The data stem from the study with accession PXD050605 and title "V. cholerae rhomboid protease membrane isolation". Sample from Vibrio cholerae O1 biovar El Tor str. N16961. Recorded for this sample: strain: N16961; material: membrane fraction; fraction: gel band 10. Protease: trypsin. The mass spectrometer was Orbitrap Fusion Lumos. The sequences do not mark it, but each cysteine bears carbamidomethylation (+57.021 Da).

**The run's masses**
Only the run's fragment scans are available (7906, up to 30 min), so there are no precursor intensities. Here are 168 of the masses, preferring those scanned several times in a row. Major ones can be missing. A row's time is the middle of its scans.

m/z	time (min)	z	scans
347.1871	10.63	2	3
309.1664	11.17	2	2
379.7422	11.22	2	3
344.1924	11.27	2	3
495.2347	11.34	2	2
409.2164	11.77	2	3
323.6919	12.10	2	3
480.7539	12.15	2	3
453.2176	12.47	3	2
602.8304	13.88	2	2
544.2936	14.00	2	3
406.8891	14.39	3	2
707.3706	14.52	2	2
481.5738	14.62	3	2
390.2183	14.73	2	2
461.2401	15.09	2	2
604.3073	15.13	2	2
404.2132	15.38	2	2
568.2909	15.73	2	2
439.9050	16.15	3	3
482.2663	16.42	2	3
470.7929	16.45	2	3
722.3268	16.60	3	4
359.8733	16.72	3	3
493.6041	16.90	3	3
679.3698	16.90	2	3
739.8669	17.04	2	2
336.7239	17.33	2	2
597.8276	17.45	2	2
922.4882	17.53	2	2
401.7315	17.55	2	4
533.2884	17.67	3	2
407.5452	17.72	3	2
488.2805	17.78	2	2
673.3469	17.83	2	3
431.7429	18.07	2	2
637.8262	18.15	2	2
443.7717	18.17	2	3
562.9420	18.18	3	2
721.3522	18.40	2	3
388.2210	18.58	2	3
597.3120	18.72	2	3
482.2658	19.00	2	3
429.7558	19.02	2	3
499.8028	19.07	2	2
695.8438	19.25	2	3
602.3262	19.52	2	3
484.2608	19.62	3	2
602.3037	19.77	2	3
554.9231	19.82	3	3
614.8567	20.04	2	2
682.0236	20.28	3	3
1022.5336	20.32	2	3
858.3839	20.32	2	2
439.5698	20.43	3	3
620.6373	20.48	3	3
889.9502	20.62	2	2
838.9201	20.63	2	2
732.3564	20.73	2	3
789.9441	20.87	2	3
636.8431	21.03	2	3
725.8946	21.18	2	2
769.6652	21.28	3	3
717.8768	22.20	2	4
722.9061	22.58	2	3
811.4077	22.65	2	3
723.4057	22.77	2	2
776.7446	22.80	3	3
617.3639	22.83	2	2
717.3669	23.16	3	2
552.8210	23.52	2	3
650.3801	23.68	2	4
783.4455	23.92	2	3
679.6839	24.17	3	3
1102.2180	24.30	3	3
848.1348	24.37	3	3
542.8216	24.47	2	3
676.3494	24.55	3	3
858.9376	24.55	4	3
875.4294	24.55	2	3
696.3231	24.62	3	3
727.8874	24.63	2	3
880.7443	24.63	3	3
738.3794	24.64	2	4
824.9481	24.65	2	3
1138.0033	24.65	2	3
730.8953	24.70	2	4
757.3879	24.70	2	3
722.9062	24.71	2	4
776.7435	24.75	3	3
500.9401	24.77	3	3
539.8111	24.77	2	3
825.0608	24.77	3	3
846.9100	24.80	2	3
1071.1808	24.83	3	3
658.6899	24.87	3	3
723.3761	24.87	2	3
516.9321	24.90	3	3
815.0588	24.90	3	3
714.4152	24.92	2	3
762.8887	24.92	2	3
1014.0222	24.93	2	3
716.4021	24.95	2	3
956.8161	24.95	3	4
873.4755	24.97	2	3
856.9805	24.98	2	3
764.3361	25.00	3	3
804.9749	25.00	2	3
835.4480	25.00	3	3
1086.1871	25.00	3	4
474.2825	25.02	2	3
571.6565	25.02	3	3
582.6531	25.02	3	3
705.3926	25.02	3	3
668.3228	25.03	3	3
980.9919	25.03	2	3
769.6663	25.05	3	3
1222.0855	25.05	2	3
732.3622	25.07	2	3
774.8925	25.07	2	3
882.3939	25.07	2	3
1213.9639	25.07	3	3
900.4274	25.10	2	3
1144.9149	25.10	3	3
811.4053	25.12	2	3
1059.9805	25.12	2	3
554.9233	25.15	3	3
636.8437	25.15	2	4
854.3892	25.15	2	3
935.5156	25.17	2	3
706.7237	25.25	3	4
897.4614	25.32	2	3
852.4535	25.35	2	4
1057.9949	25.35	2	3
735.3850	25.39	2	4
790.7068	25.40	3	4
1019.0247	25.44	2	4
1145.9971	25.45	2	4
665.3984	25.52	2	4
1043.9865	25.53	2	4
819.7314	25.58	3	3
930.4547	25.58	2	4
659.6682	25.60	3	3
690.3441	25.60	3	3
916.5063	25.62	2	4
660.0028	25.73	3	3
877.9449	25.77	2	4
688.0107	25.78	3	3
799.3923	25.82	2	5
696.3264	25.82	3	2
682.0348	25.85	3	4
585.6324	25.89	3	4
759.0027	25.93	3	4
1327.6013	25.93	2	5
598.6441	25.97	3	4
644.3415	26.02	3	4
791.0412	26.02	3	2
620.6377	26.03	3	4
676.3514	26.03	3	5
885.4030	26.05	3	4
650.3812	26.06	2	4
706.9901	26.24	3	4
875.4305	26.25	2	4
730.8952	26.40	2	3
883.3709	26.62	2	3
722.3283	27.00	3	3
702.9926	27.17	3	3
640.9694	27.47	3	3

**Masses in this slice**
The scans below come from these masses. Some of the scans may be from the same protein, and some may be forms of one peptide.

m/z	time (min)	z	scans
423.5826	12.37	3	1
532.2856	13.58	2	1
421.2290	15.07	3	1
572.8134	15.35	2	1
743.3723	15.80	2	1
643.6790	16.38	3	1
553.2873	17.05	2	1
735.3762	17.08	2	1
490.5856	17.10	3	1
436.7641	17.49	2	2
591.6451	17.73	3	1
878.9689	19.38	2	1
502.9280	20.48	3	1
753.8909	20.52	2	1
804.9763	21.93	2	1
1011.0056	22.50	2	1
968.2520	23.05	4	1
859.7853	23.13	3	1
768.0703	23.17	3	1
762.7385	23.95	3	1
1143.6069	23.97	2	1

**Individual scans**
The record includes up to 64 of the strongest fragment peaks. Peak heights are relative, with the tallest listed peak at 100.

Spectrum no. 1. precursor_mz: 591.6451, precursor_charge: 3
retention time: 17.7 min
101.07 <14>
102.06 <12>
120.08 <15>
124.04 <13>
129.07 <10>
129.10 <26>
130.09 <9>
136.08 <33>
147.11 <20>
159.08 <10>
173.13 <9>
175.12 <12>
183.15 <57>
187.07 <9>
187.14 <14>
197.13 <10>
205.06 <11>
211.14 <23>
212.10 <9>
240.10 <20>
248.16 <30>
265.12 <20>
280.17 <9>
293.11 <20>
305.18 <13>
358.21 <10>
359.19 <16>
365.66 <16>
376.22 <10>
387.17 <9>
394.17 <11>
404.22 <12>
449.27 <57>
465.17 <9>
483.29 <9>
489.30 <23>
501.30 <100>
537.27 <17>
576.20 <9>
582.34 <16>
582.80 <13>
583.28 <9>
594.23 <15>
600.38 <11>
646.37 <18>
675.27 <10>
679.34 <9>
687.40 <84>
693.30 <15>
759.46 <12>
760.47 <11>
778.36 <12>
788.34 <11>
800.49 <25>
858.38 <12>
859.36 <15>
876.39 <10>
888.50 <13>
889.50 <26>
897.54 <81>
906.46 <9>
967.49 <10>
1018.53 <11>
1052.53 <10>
Peaks accounted for: 147.11 y1 +K; 248.16 y2 +T; 305.18 y3 +G; 501.30 y5 +PV; 600.38 y6 +V; 687.40 y7 +S; 800.49 y8 +I; 897.54 y9 +P; 449.27 y9^2+; 205.06 b2 +GM[Oxidation]; 876.39 b9; 129.10 y1-H2O; 130.09 y1-NH3; 483.29 y5-H2O; 387.17 b4-H2O; 583.28 b6-CH4SO; 858.38 b9-H2O; 859.36 b9-NH3; 129.07 int(GA); 159.08 int(TG); 183.15 int(PI-CO); 197.13 int(VP); 211.14 int(PI); 101.07 imm(Q)
Call: GM[Oxidation]TVQNTGAPISVPVGTK, probability 98%
From: ATP synthase subunit beta (atpD, Q9KNH5)

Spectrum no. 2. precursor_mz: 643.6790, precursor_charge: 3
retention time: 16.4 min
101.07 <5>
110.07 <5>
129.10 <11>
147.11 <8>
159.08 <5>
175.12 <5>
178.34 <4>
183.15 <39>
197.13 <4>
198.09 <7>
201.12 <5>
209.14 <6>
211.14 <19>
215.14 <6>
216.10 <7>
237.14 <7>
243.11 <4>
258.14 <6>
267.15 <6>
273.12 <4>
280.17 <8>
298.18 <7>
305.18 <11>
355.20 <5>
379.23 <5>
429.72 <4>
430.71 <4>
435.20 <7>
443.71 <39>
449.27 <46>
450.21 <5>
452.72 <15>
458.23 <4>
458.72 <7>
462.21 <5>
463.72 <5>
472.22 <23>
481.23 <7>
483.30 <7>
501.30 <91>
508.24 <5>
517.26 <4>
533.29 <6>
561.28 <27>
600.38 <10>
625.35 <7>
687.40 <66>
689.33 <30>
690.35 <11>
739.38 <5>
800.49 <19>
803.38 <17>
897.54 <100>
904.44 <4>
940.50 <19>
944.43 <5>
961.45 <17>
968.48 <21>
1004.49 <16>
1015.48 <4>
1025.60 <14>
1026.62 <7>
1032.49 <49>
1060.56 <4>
Relative to scan 1, this peptide measures about 156.10 Da heavier. Recurring here: scan 1's y1, y3, y5, y6, y7, y8, y9 and y9^2+. Shifted by that mass: that scan's b9 to 1032.49 (b10 here).
Peaks accounted for: 147.11 y1 +K; 305.18 y3 +GT; 501.30 y5 +PV; 600.38 y6 +V; 687.40 y7 +S; 800.49 y8 +I; 897.54 y9 +P; 449.27 y9^2+; 1025.60 y11 +GA; 462.21 b4; 561.28 b5 +V; 803.38 b7 +QN; 452.72 b8^2+ +T; 961.45 b9 +G; 481.23 b9^2+; 1032.49 b10 +A; 129.10 y1-H2O; 483.30 y5-H2O; 739.38 b7-CH4SO; 443.71 b8-H2O^2+; 944.43 b9-NH3; 472.22 b9-H2O^2+; 533.29 a5; 1004.49 a10; 159.08 int(TG); 183.15 int(PI-CO); 197.13 int(VP); 198.09 int(NT-H2O); 201.12 int(TV); 211.14 int(PI); 216.10 int(NT); 243.11 int(QN); 258.14 int(VGT); 273.12 int(NTG); 280.17 int(PIS-H2O); 298.18 int(PIS); 355.20 int(PVGT); 101.07 imm(Q)
Call: RGM[Oxidation]TVQNTGAPISVPVGTK, probability 99%
From: ATP synthase subunit beta (atpD, Q9KNH5)

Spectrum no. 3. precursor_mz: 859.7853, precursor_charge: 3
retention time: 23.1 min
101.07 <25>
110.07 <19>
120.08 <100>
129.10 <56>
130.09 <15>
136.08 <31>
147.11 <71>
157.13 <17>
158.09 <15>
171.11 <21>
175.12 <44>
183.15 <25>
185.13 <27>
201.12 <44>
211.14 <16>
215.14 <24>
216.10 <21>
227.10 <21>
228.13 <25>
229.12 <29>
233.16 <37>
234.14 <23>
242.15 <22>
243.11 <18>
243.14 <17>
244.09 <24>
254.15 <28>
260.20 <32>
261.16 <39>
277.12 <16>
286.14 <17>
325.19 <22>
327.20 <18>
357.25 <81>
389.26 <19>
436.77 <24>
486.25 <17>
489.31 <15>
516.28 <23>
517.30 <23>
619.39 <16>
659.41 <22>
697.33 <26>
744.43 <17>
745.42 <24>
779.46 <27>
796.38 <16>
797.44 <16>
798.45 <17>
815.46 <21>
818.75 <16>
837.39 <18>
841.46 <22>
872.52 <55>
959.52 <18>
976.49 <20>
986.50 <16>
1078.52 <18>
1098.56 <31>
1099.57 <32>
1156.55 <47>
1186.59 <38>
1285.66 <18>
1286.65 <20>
Peaks accounted for: 147.11 y1 +K; 260.20 y2 +L; 357.25 y3 +P; 619.39 y5 +YV; 872.52 y8 +PGV; 436.77 y8^2+; 261.16 b2 +FL; 986.50 b8; 1186.59 b10 +AE; 1285.66 b11 +V; 129.10 y1-H2O; 130.09 y1-NH3; 1099.57 y20-H2O^2+; 233.16 a2; 254.15 int(PGV); 516.28 int(PGVYV); 697.33 int(PYHVAE); 101.07 imm(Q); 110.07 imm(H); 120.08 imm(F); 136.08 imm(Y); 1286.65 b11 M+1
Call: FLTQPYHVAEVFTGDPGVYVPLK, probability 90%
From: ATP synthase subunit beta (atpD, Q9KNH5)

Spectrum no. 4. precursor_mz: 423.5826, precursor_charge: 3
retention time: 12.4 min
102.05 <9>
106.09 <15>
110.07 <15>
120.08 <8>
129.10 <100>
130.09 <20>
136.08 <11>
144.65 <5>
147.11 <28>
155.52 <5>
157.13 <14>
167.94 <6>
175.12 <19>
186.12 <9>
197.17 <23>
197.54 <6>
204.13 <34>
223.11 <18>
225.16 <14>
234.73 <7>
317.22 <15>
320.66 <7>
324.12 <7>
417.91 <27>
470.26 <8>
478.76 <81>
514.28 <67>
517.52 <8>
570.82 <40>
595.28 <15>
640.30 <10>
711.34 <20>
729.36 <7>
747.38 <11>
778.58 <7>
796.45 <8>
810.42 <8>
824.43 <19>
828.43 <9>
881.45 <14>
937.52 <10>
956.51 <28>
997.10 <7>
Peaks accounted for: 147.11 y1 +K; 204.13 y2 +G; 317.22 y3 +I; 956.51 y8; 478.76 y8^2+; 514.28 y9^2+ +A; 570.82 y10^2+ +L; 129.10 y1-H2O; 130.09 y1-NH3; 186.12 y2-H2O; 225.16 b2-NH3; 417.91 precursor-NH3^3+; 640.30 int(PQREE); 102.05 imm(E)
Call: KLAPQREEIGK, probability 99%
From: Ribosome biogenesis GTPase A (VC_A0528, Q9KM60)

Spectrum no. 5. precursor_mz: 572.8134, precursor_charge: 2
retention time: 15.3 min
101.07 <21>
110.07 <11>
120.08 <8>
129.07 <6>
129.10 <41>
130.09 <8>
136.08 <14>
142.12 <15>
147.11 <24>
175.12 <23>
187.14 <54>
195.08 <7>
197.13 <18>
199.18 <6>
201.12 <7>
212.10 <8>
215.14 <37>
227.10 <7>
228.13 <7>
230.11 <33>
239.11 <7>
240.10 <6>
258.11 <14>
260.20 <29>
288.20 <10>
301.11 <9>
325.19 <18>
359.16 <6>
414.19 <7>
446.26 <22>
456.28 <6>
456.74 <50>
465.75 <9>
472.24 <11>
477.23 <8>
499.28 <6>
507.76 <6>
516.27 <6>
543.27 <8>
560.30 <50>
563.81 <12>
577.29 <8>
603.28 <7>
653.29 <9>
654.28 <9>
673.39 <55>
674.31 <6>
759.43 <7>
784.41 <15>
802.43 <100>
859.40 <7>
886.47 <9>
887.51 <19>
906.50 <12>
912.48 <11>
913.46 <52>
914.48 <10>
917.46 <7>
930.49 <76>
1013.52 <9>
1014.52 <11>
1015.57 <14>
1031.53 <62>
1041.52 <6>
Peaks accounted for: 147.11 y1 +K; 260.20 y2 +L; 446.26 y4 +GE; 560.30 y5 +N; 673.39 y6 +I; 802.43 y7 +E; 930.49 y8 +Q; 465.75 y8^2+; 1031.53 y9 +T; 516.27 y9^2+; 215.14 b2 +IT; 472.24 b4 +QE; 129.10 y1-H2O; 130.09 y1-NH3; 784.41 y7-H2O; 912.48 y8-H2O; 913.46 y8-NH3; 456.74 y8-H2O^2+; 1013.52 y9-H2O; 1014.52 y9-NH3; 507.76 y9-NH3^2+; 197.13 b2-H2O; 325.19 b3-H2O; 187.14 a2; 563.81 precursor-H2O^2+; 212.10 int(TQ-H2O); 228.13 int(IN); 230.11 int(TQ); 240.10 int(QE-H2O); 258.11 int(QE); 301.11 int(NGE); 359.16 int(TQE); 101.07 imm(Q)
Call: ITQEINGELK, probability 99%
From: Transcriptional activator HlyU (VC_A0562, Q9KM27)

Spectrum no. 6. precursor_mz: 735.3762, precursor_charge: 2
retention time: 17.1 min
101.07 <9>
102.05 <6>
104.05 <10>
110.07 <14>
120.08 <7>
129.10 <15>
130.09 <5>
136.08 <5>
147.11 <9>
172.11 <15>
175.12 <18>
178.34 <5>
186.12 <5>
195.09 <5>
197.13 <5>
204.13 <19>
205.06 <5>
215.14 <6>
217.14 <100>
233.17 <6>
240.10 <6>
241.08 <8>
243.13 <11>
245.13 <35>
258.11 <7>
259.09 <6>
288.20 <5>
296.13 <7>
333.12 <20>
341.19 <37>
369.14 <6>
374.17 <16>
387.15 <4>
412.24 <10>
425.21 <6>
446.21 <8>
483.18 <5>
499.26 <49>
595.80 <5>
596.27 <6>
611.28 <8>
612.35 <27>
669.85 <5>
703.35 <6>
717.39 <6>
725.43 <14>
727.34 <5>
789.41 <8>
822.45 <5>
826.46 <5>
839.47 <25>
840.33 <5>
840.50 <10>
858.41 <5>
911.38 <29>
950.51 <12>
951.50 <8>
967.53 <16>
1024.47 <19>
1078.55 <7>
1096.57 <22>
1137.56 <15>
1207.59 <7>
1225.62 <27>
Peaks accounted for: 147.11 y1 +K; 204.13 y2 +G; 341.19 y3 +H; 412.24 y4 +A; 499.26 y5 +S; 612.35 y6 +I; 725.43 y7 +L; 839.47 y8 +N; 967.53 y9 +Q; 1096.57 y10 +E; 1225.62 y11 +E; 669.85 y12^2+ +L; 245.13 b2 +ML; 374.17 b3 +E; 858.41 b7; 129.10 y1-H2O; 130.09 y1-NH3; 186.12 y2-H2O; 822.45 y8-NH3; 950.51 y9-NH3; 217.14 a2; 195.09 int(HG); 215.14 int(LE-CO); 240.10 int(EQ-H2O); 241.08 int(EE-H2O); 243.13 int(LE); 258.11 int(EQ); 259.09 int(EE); 296.13 int(SAH); 369.14 int(EEQ-H2O); 387.15 int(EEQ); 101.07 imm(Q); 102.05 imm(E); 104.05 imm(M); 110.07 imm(H)
Call: MLEEQNLISAHGK, probability 99%
From: Cyclic AMP receptor protein (VC_2614, Q9KNW6)

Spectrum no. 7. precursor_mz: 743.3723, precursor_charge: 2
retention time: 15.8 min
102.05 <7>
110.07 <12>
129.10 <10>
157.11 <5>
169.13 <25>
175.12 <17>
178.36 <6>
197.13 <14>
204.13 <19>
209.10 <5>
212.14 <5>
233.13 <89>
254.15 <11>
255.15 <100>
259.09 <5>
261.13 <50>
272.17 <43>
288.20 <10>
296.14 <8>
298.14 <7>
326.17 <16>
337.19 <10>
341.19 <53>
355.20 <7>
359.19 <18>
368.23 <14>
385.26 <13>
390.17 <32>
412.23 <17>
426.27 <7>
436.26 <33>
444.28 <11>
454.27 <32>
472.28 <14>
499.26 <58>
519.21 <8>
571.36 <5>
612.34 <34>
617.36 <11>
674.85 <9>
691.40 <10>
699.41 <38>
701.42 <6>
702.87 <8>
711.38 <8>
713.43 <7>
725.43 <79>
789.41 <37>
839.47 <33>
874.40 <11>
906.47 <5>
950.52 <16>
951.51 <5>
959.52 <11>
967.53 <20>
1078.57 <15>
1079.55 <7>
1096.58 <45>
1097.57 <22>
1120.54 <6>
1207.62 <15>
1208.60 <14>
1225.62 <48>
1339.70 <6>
Relative to scan 6, this peptide measures about 15.99 Da heavier. Recurring here: that scan's y4, y5, y6, y7, y8, y9, y10 and y11. Shifted by that mass: scan 6's b2 to 261.13, b3 to 390.17, b7 to 874.40.
Peaks accounted for: 204.13 y2 +GK; 341.19 y3 +H; 412.23 y4 +A; 499.26 y5 +S; 612.34 y6 +I; 725.43 y7 +L; 839.47 y8 +N; 967.53 y9 +Q; 1096.58 y10 +E; 1225.62 y11 +E; 261.13 b2 +M[Oxidation]L; 390.17 b3 +E; 519.21 b4 +E; 874.40 b7 +QNL; 129.10 y1-H2O; 950.52 y9-NH3; 1078.57 y10-H2O; 1079.55 y10-NH3; 1207.62 y11-H2O; 197.13 b2-CH4SO; 326.17 b3-CH4SO; 233.13 a2; 711.38 precursor-CH4SO^2+; 209.10 int(AH); 259.09 int(EE); 296.14 int(SAH); 102.05 imm(E); 110.07 imm(H)
Call: M[Oxidation]LEEQNLISAHGK, probability 99%
From: Cyclic AMP receptor protein (VC_2614, Q9KNW6)

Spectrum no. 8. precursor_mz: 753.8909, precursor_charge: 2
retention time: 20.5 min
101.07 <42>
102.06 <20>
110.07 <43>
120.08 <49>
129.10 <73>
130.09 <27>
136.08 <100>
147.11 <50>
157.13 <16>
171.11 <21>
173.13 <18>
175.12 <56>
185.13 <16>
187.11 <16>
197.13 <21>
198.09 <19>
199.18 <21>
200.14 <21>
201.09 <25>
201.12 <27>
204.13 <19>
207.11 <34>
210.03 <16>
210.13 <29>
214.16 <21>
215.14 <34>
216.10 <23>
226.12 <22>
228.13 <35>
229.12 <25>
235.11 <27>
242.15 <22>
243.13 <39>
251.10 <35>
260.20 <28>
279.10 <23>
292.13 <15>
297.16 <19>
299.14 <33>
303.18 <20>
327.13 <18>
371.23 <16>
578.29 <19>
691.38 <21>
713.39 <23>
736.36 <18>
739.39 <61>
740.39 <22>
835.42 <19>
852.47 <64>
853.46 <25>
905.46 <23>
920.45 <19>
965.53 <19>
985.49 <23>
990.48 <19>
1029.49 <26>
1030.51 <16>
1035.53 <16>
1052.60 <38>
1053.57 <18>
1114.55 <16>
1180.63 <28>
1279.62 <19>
Peaks accounted for: 175.12 y1 +R; 303.18 y2 +Q; 739.39 y6; 852.47 y7 +I; 1052.60 y9 +SI; 1180.63 y10 +Q; 327.13 b2 +YY; 299.14 a2; 371.23 int(SIIG); 101.07 imm(Q); 102.06 imm(E); 110.07 imm(H); 136.08 imm(Y)
Call: YYQSIIGHLEQR, probability 98%
From: Membrane-bound lytic murein transglycosylase F (mltF, Q9KTN5)

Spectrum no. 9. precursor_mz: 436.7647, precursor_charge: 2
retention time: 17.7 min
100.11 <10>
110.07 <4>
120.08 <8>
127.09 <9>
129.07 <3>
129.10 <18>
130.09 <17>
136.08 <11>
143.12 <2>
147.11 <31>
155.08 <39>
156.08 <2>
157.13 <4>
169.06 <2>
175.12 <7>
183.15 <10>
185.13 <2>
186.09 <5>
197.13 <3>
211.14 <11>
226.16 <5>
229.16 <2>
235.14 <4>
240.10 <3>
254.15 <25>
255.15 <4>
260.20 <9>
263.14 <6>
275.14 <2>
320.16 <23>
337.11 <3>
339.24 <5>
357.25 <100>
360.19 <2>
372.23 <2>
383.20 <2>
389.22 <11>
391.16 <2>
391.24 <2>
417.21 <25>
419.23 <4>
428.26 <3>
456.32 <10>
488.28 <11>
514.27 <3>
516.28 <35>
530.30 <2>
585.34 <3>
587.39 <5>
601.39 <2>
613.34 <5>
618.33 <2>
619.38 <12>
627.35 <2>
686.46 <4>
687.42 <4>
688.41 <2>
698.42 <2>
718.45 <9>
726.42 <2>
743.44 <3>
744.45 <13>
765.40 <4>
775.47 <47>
Against scan 3, the neutral mass is about 1704.82 Da lighter. The peaks in common include that scan's y1, y2, y3 and y5.
Peaks accounted for: 147.11 y1 +K; 260.20 y2 +L; 357.25 y3 +P; 456.32 y4 +V; 619.38 y5 +Y; 718.45 y6 +V; 775.47 y7 +G; 155.08 b2 +PG; 254.15 b3 +V; 417.21 b4 +Y; 516.28 b5 +V; 613.34 b6 +P; 726.42 b7 +L; 129.10 y1-H2O; 130.09 y1-NH3; 339.24 y3-H2O; 127.09 a2; 226.16 a3; 389.22 a4; 488.28 a5; 585.34 a6; 698.42 a7; 183.15 int(PL-CO); 197.13 int(VP); 211.14 int(PL); 235.14 int(VY-CO); 263.14 int(VY); 320.16 int(GVY); 360.19 int(YVP); 419.23 int(GVYV); 136.08 imm(Y)
Call: PGVYVPLK, probability 99%
From: ATP synthase subunit beta (atpD, Q9KNH5)

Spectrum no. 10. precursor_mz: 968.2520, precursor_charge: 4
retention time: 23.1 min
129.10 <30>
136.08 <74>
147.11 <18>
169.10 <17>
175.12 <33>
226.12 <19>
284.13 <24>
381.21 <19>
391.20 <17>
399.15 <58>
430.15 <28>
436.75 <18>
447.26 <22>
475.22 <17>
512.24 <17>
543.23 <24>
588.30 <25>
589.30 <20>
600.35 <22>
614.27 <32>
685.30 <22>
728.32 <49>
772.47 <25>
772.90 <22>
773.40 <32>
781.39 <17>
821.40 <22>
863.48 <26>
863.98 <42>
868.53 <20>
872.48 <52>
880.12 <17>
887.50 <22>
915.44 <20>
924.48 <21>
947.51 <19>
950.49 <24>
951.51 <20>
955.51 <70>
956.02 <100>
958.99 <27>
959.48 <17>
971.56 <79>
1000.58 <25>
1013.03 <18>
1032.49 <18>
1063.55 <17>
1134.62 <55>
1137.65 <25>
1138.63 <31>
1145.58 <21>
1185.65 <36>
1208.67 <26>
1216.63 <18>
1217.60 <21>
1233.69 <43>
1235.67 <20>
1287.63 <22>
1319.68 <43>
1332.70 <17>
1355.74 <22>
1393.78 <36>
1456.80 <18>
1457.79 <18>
Peaks accounted for: 175.12 y1 +R; 772.47 y7; 887.50 y8 +D; 1000.58 y9 +L; 1137.65 y10 +H; 1208.67 y11 +A; 1355.74 y12 +F; 1456.80 y13 +T; 863.48 y16^2+ +PAT; 955.51 y18^2+ +PS; 1013.03 y19^2+ +D; 1063.55 y20^2+ +T; 872.48 b9; 436.75 b9^2+; 971.56 b10 +V; 1134.62 b11 +Y; 1233.69 b12 +V; 169.10 b2-NH3; 284.13 int(PAD); 399.15 int(PADD); 512.24 int(PADDL); 589.30 int(PATTFA); 136.08 imm(Y); 863.98 y16^2+ M+1; 956.02 y18^2+ M+1; 1457.79 y13 M+1
Call: KGSITSVQAVYVPADDLTDPSPATTFAHLDATVVLNR, probability 90%
From: ATP synthase subunit beta (atpD, Q9KNH5)

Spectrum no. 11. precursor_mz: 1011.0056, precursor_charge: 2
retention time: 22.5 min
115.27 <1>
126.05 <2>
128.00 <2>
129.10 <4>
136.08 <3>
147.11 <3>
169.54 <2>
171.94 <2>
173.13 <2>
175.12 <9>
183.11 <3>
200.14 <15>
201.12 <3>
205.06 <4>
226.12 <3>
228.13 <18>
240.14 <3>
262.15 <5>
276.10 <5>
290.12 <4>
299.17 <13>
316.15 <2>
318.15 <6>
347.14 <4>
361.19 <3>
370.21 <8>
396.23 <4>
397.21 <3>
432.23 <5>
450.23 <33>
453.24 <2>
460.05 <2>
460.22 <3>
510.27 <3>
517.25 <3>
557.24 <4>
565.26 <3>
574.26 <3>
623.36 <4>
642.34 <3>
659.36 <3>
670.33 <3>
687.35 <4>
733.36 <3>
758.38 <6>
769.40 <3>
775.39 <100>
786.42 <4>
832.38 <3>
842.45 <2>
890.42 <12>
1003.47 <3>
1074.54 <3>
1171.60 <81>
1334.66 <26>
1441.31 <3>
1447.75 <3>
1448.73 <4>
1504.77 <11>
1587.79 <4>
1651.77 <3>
Peaks accounted for: 175.12 y1 +R; 262.15 y2 +S; 450.23 y4 +ST; 565.26 y5 +D; 775.39 y7 +PL; 890.42 y8 +D; 1074.54 y10 +AI; 1171.60 y11 +P; 1334.66 y12 +Y; 1447.75 y13 +L; 1504.77 y14 +G; 1651.77 y15 +M[Oxidation]; 228.13 b2 +NI; 299.17 b3 +A; 370.21 b4 +A; 517.25 b5 +M[Oxidation]; 574.26 b6 +G; 687.35 b7 +L; 432.23 y4-H2O; 1587.79 y15-CH4SO; 510.27 b6-CH4SO; 557.24 b6-NH3; 670.33 b7-NH3; 786.42 b8-CH4SO; 200.14 a2; 659.36 a7; 205.06 int(M[Oxidation]G); 276.10 int(AM[Oxidation]G); 290.12 int(AAM[Oxidation]); 316.15 int(LDS); 318.15 int(M[Oxidation]GL); 397.21 int(PAID); 136.08 imm(Y)
Call: NIAAM[Oxidation]GLYPAIDPLDSTSR, probability 99%
From: ATP synthase subunit beta (atpD, Q9KNH5)

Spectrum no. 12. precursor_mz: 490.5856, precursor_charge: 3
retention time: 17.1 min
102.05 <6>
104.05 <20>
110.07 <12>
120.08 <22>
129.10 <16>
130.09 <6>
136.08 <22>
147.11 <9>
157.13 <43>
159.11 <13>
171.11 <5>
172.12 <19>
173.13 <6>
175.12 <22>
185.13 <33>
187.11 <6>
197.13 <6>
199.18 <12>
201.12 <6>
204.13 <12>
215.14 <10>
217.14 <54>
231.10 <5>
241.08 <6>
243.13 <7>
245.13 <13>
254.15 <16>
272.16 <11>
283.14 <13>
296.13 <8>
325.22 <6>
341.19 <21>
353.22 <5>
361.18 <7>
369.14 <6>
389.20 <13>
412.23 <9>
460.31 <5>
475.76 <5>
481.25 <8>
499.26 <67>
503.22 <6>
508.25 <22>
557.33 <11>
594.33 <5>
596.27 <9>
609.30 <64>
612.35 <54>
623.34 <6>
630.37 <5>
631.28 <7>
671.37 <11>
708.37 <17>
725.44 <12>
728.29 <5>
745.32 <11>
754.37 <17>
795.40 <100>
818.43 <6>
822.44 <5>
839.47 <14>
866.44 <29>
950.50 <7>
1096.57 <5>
The same neutral mass as scan 6, at another charge and at about the same time. Recurring here: scan 6's y2, y3, y4, y5, y6, y7, y8 and y10.
Peaks accounted for: 147.11 y1 +K; 204.13 y2 +G; 341.19 y3 +H; 412.23 y4 +A; 499.26 y5 +S; 612.35 y6 +I; 725.44 y7 +L; 839.47 y8 +N; 1096.57 y10 +EQ; 245.13 b2 +ML; 503.22 b4 +EE; 631.28 b5 +Q; 745.32 b6 +N; 129.10 y1-H2O; 130.09 y1-NH3; 187.11 y2-NH3; 481.25 y5-H2O; 594.33 y6-H2O; 822.44 y8-NH3; 950.50 y9-NH3; 475.76 y9-NH3^2+; 728.29 b6-NH3; 217.14 a2; 296.13 int(SAH); 102.05 imm(E); 104.05 imm(M); 110.07 imm(H)
Call: MLEEQNLISAHGK, probability 99%
From: Cyclic AMP receptor protein (VC_2614, Q9KNW6)
Likely co-fragmented peptide: LASVTFADR (2+, m/z 490.26): 175.12 y1; 185.13 b2; 272.16 b3; 361.18 y3; 508.25 y4; 609.30 y5; 708.37 y6; 795.40 y7; 866.44 y8

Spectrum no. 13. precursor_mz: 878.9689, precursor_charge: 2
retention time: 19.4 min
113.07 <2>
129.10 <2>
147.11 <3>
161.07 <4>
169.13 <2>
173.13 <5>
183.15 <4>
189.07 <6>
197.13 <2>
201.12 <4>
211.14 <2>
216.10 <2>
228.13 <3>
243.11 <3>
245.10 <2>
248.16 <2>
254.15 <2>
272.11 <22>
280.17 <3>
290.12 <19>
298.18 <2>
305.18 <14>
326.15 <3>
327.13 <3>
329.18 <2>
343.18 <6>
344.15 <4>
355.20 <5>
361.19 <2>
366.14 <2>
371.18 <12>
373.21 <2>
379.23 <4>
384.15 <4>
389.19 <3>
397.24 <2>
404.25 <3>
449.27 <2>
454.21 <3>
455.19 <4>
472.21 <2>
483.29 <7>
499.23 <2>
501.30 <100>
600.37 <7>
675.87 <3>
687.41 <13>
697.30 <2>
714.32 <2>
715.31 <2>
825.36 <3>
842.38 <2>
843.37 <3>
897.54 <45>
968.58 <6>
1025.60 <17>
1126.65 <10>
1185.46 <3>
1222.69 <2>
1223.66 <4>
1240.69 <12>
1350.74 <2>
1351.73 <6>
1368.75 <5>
Against scan 1, the neutral mass is about 15.99 Da lighter. Recurring here: that scan's y1, y2, y3, y5, y6, y7, y9 and y9^2+. Moved by the same mass: scan 1's b2 to 189.07.
Peaks accounted for: 147.11 y1 +K; 248.16 y2 +T; 305.18 y3 +G; 404.25 y4 +V; 501.30 y5 +P; 600.37 y6 +V; 687.41 y7 +S; 897.54 y9 +PI; 449.27 y9^2+; 968.58 y10 +A; 1025.60 y11 +G; 1126.65 y12 +T; 1240.69 y13 +N; 1368.75 y14 +Q; 189.07 b2 +GM; 290.12 b3 +T; 389.19 b4 +V; 129.10 y1-H2O; 483.29 y5-H2O; 1222.69 y13-H2O; 1223.66 y13-NH3; 1350.74 y14-H2O; 1351.73 y14-NH3; 675.87 y14-H2O^2+; 272.11 b3-H2O; 371.18 b4-H2O; 499.23 b5-H2O; 714.32 b7-H2O; 715.31 b7-NH3; 842.38 b9-H2O; 843.37 b9-NH3; 161.07 a2; 361.19 a4; 169.13 int(VP-CO); 173.13 int(TV-CO); 183.15 int(PI-CO); 197.13 int(VP); 201.12 int(TV); 211.14 int(PI); 216.10 int(NT); 228.13 int(VQ); 243.11 int(QN); 254.15 int(PVG); 280.17 int(PIS-H2O); 298.18 int(PIS); 326.15 int(QNT-H2O); 329.18 int(TVQ); 344.15 int(QNT); 355.20 int(PVGT); 397.24 int(PISV)
Call: GMTVQNTGAPISVPVGTK, probability 99%
From: ATP synthase subunit beta (atpD, Q9KNH5)

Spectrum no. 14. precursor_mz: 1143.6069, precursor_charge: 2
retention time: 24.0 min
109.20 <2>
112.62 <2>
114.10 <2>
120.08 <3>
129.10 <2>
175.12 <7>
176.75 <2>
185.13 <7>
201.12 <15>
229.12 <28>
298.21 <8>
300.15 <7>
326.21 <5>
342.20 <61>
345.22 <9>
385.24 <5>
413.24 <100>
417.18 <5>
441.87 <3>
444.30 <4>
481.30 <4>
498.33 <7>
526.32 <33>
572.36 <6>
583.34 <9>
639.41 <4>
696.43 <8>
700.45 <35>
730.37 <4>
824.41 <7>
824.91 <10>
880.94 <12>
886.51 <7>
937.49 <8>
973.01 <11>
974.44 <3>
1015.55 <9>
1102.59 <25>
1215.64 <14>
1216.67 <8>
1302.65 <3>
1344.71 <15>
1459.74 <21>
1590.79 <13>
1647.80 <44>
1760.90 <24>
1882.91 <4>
Peaks accounted for: 175.12 y1 +R; 345.22 y3 +VA; 444.30 y4 +V; 572.36 y5 +Q; 700.45 y6 +K; 886.51 y8 +AD; 1015.55 y9 +E; 1102.59 y10 +S; 1344.71 y12 +EL; 1459.74 y13 +D; 730.37 y13^2+; 1590.79 y14 +M; 1647.80 y15 +G; 824.41 y15^2+; 1760.90 y16 +L; 880.94 y16^2+; 937.49 y17^2+ +I; 973.01 y18^2+ +A; 229.12 b2 +DI; 342.20 b3 +I; 413.24 b4 +A; 526.32 b5 +I; 639.41 b6 +L; 696.43 b7 +G; 201.12 a2; 385.24 a4; 498.33 a5; 185.13 int(IA); 298.21 int(IIA); 417.18 int(LGMD); 824.91 y15^2+ M+1
Call: DIIAILGMDELSEADKQVVAR, probability 99%
From: ATP synthase subunit beta (atpD, Q9KNH5)

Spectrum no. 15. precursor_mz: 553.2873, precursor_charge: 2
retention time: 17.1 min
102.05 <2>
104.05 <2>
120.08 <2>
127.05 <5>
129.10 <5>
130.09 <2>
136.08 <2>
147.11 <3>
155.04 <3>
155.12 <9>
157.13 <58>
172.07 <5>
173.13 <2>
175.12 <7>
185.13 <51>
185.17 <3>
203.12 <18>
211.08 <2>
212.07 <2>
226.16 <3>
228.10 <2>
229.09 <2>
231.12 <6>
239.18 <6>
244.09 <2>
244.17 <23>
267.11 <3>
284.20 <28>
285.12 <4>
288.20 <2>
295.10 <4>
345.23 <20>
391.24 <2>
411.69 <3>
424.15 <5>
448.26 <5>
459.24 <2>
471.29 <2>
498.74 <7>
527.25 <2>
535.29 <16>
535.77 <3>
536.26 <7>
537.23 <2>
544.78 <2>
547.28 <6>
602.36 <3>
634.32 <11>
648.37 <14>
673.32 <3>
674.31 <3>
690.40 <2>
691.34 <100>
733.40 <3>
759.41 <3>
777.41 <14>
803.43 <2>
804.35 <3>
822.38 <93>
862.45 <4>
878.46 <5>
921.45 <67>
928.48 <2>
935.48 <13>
Peaks accounted for: 175.12 y1 +R; 288.20 y2 +L; 345.23 y3 +G; 547.28 y5 +SD; 634.32 y6 +S; 691.34 y7 +G; 822.38 y8 +M; 411.69 y8^2+; 921.45 y9 +V; 185.13 b2 +AI; 284.20 b3 +V; 673.32 y7-H2O; 674.31 y7-NH3; 157.13 a2; 544.78 precursor-NH3^2+; 203.12 int(VM-CO); 231.12 int(VM); 104.05 imm(M)
Call: AIVMGSSDGLR, probability 99%
From: ATP synthase subunit beta (atpD, Q9KNH5)
Likely co-fragmented peptide: GNGTELSGFPK (2+, m/z 553.78): 147.11 y1; 172.07 b2; 229.09 b3; 244.17 y2; 448.26 y4; 535.29 y5; 648.37 y6; 777.41 y7; 878.46 y8; 935.48 y9

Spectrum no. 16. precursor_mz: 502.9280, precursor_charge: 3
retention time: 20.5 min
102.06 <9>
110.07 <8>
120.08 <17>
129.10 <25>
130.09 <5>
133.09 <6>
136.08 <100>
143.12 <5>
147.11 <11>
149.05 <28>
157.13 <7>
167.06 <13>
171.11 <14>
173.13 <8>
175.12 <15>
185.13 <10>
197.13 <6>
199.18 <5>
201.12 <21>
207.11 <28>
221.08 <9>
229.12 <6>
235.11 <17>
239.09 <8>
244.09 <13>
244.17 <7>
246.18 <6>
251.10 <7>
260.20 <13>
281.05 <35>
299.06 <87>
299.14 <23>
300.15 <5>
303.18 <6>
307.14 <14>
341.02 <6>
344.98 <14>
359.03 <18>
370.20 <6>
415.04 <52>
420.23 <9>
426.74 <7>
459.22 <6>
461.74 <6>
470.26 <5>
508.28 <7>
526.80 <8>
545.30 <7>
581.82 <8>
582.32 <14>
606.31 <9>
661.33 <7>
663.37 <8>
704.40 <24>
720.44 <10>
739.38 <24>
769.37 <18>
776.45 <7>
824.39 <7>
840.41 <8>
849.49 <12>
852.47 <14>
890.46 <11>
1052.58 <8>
Same neutral mass as scan 8, at another charge and at about the same time. The peaks in common include scan 8's y1, y2, y6, y7 and y9.
Peaks accounted for: 175.12 y1 +R; 303.18 y2 +Q; 545.30 y4 +LE; 739.38 y6 +GH; 370.20 y6^2+; 852.47 y7 +I; 426.74 y7^2+; 1052.58 y9 +SI; 526.80 y9^2+; 581.82 y10-H2O^2+; 582.32 y10-NH3^2+; 299.14 a2; 102.06 imm(E); 110.07 imm(H); 136.08 imm(Y)
Call: YYQSIIGHLEQR, probability 99%
From: Membrane-bound lytic murein transglycosylase F (mltF, Q9KTN5)
Likely co-fragmented peptide: YAYWLCK (2+, m/z 502.24): 147.11 y1; 235.11 b2; 307.14 y2; 420.23 y3; 606.31 y4; 769.37 y5; 840.41 y6

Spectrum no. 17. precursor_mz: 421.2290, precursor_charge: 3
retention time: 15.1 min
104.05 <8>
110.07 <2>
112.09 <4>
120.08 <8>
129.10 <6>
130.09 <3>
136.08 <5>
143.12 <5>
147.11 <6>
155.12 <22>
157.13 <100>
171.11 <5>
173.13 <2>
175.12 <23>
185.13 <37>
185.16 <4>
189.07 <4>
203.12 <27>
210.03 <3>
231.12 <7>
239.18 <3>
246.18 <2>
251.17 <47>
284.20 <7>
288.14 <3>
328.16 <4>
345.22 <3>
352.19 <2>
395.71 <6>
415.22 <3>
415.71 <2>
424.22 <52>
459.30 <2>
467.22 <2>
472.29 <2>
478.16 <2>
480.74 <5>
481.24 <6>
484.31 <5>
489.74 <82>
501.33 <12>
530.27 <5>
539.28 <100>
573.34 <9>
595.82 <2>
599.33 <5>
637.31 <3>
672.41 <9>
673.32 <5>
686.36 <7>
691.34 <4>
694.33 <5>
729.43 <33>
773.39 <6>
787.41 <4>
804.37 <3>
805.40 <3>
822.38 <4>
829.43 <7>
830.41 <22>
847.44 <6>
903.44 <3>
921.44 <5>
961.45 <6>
Compared with scan 15, this peptide measures about 156.11 Da heavier. The peaks in common include that scan's b2, b3 and y1. Moved by the same mass, divided by the ion's charge: that scan's y3 to 501.33 (y4 here), y7 to 847.44 (y8 here), y8^2+ to 489.74 (y9^2+ here).
Peaks accounted for: 175.12 y1 +R; 501.33 y4 +GLR; 251.17 y4^2+; 352.19 y6^2+ +SD; 395.71 y7^2+ +S; 847.44 y8 +G; 424.22 y8^2+; 489.74 y9^2+ +M; 539.28 y10^2+ +V; 595.82 y11^2+ +I; 185.13 b2 +AI; 284.20 b3 +V; 599.33 y5-NH3; 686.36 y6-NH3; 773.39 y7-NH3; 829.43 y8-H2O; 830.41 y8-NH3; 415.71 y8-NH3^2+; 961.45 y9-NH3; 480.74 y9-H2O^2+; 530.27 y10-H2O^2+; 157.13 a2; 143.12 int(GL-CO); 171.11 int(GL); 189.07 int(MG); 203.12 int(VM-CO); 231.12 int(VM); 288.14 int(VMG); 104.05 imm(M); 112.09 imm(R-NH3)
Call: AIVMGSSDGLRR, probability 99%
From: ATP synthase subunit beta (atpD, Q9KNH5)

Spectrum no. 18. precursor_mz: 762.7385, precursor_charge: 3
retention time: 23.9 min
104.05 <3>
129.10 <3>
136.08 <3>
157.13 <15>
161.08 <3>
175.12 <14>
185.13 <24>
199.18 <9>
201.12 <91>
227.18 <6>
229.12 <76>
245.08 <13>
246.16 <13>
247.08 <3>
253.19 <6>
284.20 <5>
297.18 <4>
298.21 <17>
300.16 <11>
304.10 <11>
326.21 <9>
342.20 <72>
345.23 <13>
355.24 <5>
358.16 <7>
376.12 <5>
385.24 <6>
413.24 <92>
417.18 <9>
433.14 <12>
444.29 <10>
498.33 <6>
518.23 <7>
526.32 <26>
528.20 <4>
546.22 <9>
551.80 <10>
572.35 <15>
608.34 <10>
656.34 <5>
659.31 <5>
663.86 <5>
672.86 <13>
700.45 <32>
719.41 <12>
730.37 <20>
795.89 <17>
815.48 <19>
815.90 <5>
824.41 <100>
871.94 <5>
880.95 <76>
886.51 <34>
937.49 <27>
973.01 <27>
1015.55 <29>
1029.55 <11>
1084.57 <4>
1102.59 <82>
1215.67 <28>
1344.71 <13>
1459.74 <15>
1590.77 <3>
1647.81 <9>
Same neutral mass as scan 14, in a different charge state and at about the same time. The peaks in common include that scan's y12, y13, y13^2+, y15, y15^2+, y16^2+, y17^2+ and y18^2+.
Peaks accounted for: 175.12 y1 +R; 246.16 y2 +A; 345.23 y3 +V; 444.29 y4 +V; 572.35 y5 +Q; 700.45 y6 +K; 886.51 y8 +AD; 1015.55 y9 +E; 1102.59 y10 +S; 551.80 y10^2+; 1215.67 y11 +L; 608.34 y11^2+; 1344.71 y12 +E; 672.86 y12^2+; 1459.74 y13 +D; 730.37 y13^2+; 795.89 y14^2+ +M; 1647.81 y15 +G; 824.41 y15^2+; 880.95 y16^2+ +L; 937.49 y17^2+ +I; 973.01 y18^2+ +A; 1029.55 y19^2+ +I; 229.12 b2 +DI; 342.20 b3 +I; 413.24 b4 +A; 526.32 b5 +I; 1084.57 y10-H2O; 663.86 y12-H2O^2+; 815.90 y15-NH3^2+; 871.94 y16-H2O^2+; 201.12 a2; 385.24 a4; 498.33 a5; 157.13 int(IA-CO); 185.13 int(IA); 199.18 int(II-CO); 227.18 int(II); 245.08 int(DE); 247.08 int(MD); 284.20 int(ILG); 298.21 int(IIA); 304.10 int(GMD); 355.24 int(AILG); 358.16 int(DEL); 376.12 int(MDE); 417.18 int(LGMD); 433.14 int(GMDE); 104.05 imm(M)
Call: DIIAILGMDELSEADKQVVAR, probability 99%
From: ATP synthase subunit beta (atpD, Q9KNH5)

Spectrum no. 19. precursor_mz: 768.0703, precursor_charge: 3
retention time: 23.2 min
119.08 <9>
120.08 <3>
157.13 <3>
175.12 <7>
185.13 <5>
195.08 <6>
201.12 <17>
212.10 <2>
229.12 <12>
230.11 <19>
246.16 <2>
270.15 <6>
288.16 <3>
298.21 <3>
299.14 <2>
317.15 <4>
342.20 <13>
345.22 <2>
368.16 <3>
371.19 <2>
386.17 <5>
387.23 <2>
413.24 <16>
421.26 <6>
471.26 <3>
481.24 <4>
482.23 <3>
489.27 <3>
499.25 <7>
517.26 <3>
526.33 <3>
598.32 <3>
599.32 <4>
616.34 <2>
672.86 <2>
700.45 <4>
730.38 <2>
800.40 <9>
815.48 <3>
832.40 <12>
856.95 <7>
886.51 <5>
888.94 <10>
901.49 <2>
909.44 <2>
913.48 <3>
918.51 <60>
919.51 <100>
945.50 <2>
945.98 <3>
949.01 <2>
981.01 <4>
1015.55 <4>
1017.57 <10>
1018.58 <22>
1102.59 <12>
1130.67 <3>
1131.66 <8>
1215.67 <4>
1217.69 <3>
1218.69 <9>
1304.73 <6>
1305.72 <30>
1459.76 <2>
Against scan 14, the neutral mass is about 15.99 Da heavier. Shared peaks include scan 14's b5, y1, y3, y6, y8, y9, y10 and y13^2+. Shifted by that mass, divided by the ion's charge: scan 14's y15^2+ to 832.40, y16^2+ to 888.94, y18^2+ to 981.01.
Peaks accounted for: 175.12 y1 +R; 246.16 y2 +A; 345.22 y3 +V; 700.45 y6 +KQV; 815.48 y7 +D; 886.51 y8 +A; 1015.55 y9 +E; 1102.59 y10 +S; 1215.67 y11 +L; 672.86 y12^2+ +E; 730.38 y13^2+ +D; 832.40 y15^2+ +GM[Oxidation]; 888.94 y16^2+ +L; 981.01 y18^2+ +AI; 229.12 b2 +DI; 342.20 b3 +I; 413.24 b4 +A; 526.33 b5 +I; 800.40 y15-CH4SO^2+; 856.95 y16-CH4SO^2+; 949.01 y18-CH4SO^2+; 201.12 a2; 298.21 int(IIA); 471.26 int(DKQV)
Call: DIIAILGM[Oxidation]DELSEADKQVVAR, probability 99%
From: ATP synthase subunit beta (atpD, Q9KNH5)

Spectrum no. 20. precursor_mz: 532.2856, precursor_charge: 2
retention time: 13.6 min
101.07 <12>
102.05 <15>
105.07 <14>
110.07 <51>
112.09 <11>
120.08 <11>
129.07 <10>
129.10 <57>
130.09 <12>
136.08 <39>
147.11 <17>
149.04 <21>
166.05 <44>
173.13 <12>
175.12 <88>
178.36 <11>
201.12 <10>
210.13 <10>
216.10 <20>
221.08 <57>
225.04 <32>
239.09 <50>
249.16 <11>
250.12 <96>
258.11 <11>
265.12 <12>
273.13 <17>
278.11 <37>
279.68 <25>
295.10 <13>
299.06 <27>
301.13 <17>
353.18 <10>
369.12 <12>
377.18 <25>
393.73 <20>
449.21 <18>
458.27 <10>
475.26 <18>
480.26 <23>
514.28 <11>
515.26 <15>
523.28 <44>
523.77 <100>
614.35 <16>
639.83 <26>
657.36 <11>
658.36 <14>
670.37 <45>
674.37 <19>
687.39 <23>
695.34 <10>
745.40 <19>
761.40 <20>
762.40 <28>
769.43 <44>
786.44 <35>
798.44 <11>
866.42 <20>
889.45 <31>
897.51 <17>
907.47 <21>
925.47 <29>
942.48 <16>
Peaks accounted for: 175.12 y1 +R; 279.68 y4^2+ +NIR; 687.39 y5 +E; 393.73 y6^2+ +V; 475.26 y7^2+ +Y; 278.11 b2 +NY; 377.18 b3 +V; 889.45 b7; 670.37 y5-NH3; 769.43 y6-NH3; 250.12 a2; 523.28 precursor-H2O^2+; 523.77 precursor-NH3^2+; 102.05 imm(E); 112.09 imm(R-NH3); 136.08 imm(Y)
Call: NYVENIRR, probability 98%
From: Membrane-bound lytic murein transglycosylase F (mltF, Q9KTN5)

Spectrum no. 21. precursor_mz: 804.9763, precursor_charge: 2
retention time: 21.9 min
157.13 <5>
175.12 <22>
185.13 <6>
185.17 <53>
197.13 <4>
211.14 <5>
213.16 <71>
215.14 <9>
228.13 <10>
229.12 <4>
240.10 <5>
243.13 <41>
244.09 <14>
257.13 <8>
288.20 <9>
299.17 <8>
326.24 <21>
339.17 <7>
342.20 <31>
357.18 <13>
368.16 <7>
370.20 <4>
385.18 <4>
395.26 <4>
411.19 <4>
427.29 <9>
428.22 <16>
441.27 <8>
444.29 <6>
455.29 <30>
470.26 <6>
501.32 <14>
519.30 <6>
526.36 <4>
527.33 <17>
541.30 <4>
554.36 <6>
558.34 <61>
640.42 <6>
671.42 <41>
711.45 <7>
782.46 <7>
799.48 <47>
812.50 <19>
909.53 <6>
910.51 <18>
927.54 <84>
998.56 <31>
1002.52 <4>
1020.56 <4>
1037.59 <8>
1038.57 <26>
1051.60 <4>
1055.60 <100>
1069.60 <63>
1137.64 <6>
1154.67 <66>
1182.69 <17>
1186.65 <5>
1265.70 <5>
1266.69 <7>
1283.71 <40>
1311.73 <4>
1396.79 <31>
Peaks accounted for: 175.12 y1 +R; 288.20 y2 +I; 444.29 y4 +GV; 501.32 y5 +G; 558.34 y6 +G; 671.42 y7 +L; 799.48 y8 +Q; 927.54 y9 +Q; 1055.60 y10 +Q; 1154.67 y11 +V; 1283.71 y12 +E; 1396.79 y13 +L; 213.16 b2 +LV; 326.24 b3 +L; 455.29 b4 +E; 554.36 b5 +V; 782.46 y8-NH3; 910.51 y9-NH3; 1038.57 y10-NH3; 1137.64 y11-NH3; 1265.70 y12-H2O; 1266.69 y12-NH3; 185.17 a2; 427.29 a4; 526.36 a5; 215.14 int(LE-CO); 228.13 int(VQ); 229.12 int(EV); 243.13 int(LE); 257.13 int(QQ); 299.17 int(QLG); 339.17 int(EVQ-H2O); 342.20 int(VLE); 357.18 int(EVQ); 441.27 int(VLEV); 470.26 int(LEVQ)
Call: LVLEVQQQLGGGVIR, probability 99%
From: ATP synthase subunit beta (atpD, Q9KNH5)

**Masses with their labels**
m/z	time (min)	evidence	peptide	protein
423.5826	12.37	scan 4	KLAPQREEIGK	Ribosome biogenesis GTPase A (Q9KM60)
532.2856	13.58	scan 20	NYVENIRR	mltF
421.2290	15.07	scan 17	AIVMGSSDGLRR	atpD
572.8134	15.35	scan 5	ITQEINGELK	Transcriptional activator HlyU (Q9KM27)
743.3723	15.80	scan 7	M[Oxidation]LEEQNLISAHGK	Cyclic AMP receptor protein (Q9KNW6)
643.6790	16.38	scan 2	RGM[Oxidation]TVQNTGAPISVPVGTK	atpD
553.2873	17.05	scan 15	AIVMGSSDGLR	atpD
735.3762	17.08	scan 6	MLEEQNLISAHGK	Cyclic AMP receptor protein (Q9KNW6)
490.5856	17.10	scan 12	MLEEQNLISAHGK	Cyclic AMP receptor protein (Q9KNW6)
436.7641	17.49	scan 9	PGVYVPLK	atpD
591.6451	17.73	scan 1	GM[Oxidation]TVQNTGAPISVPVGTK	atpD
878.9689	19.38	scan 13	GMTVQNTGAPISVPVGTK	atpD
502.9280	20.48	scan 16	YYQSIIGHLEQR	mltF
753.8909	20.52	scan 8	YYQSIIGHLEQR	mltF
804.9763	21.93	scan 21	LVLEVQQQLGGGVIR	atpD
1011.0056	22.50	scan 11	NIAAM[Oxidation]GLYPAIDPLDSTSR	atpD
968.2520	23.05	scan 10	KGSITSVQAVYVPADDLTDPSPATTFAHLDATVVLNR	atpD
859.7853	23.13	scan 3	FLTQPYHVAEVFTGDPGVYVPLK	atpD
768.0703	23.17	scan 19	DIIAILGM[Oxidation]DELSEADKQVVAR	atpD
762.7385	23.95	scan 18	DIIAILGMDELSEADKQVVAR	atpD
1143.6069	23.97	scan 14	DIIAILGMDELSEADKQVVAR	atpD

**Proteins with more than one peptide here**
- Scans 1, 2, 3, 9, 10, 11, 13, 14, 15, 17, 18, 19 and 21: 10 peptides of ATP synthase subunit beta (atpD, Q9KNH5). These scans cover residues 39-83, 295-350, 380-400 and 407-429 of its 467 residues.
- Scans 8, 16 and 20: 2 peptides of Membrane-bound lytic murein transglycosylase F (mltF, Q9KTN5). These scans cover residues 449-468 of its 530 residues.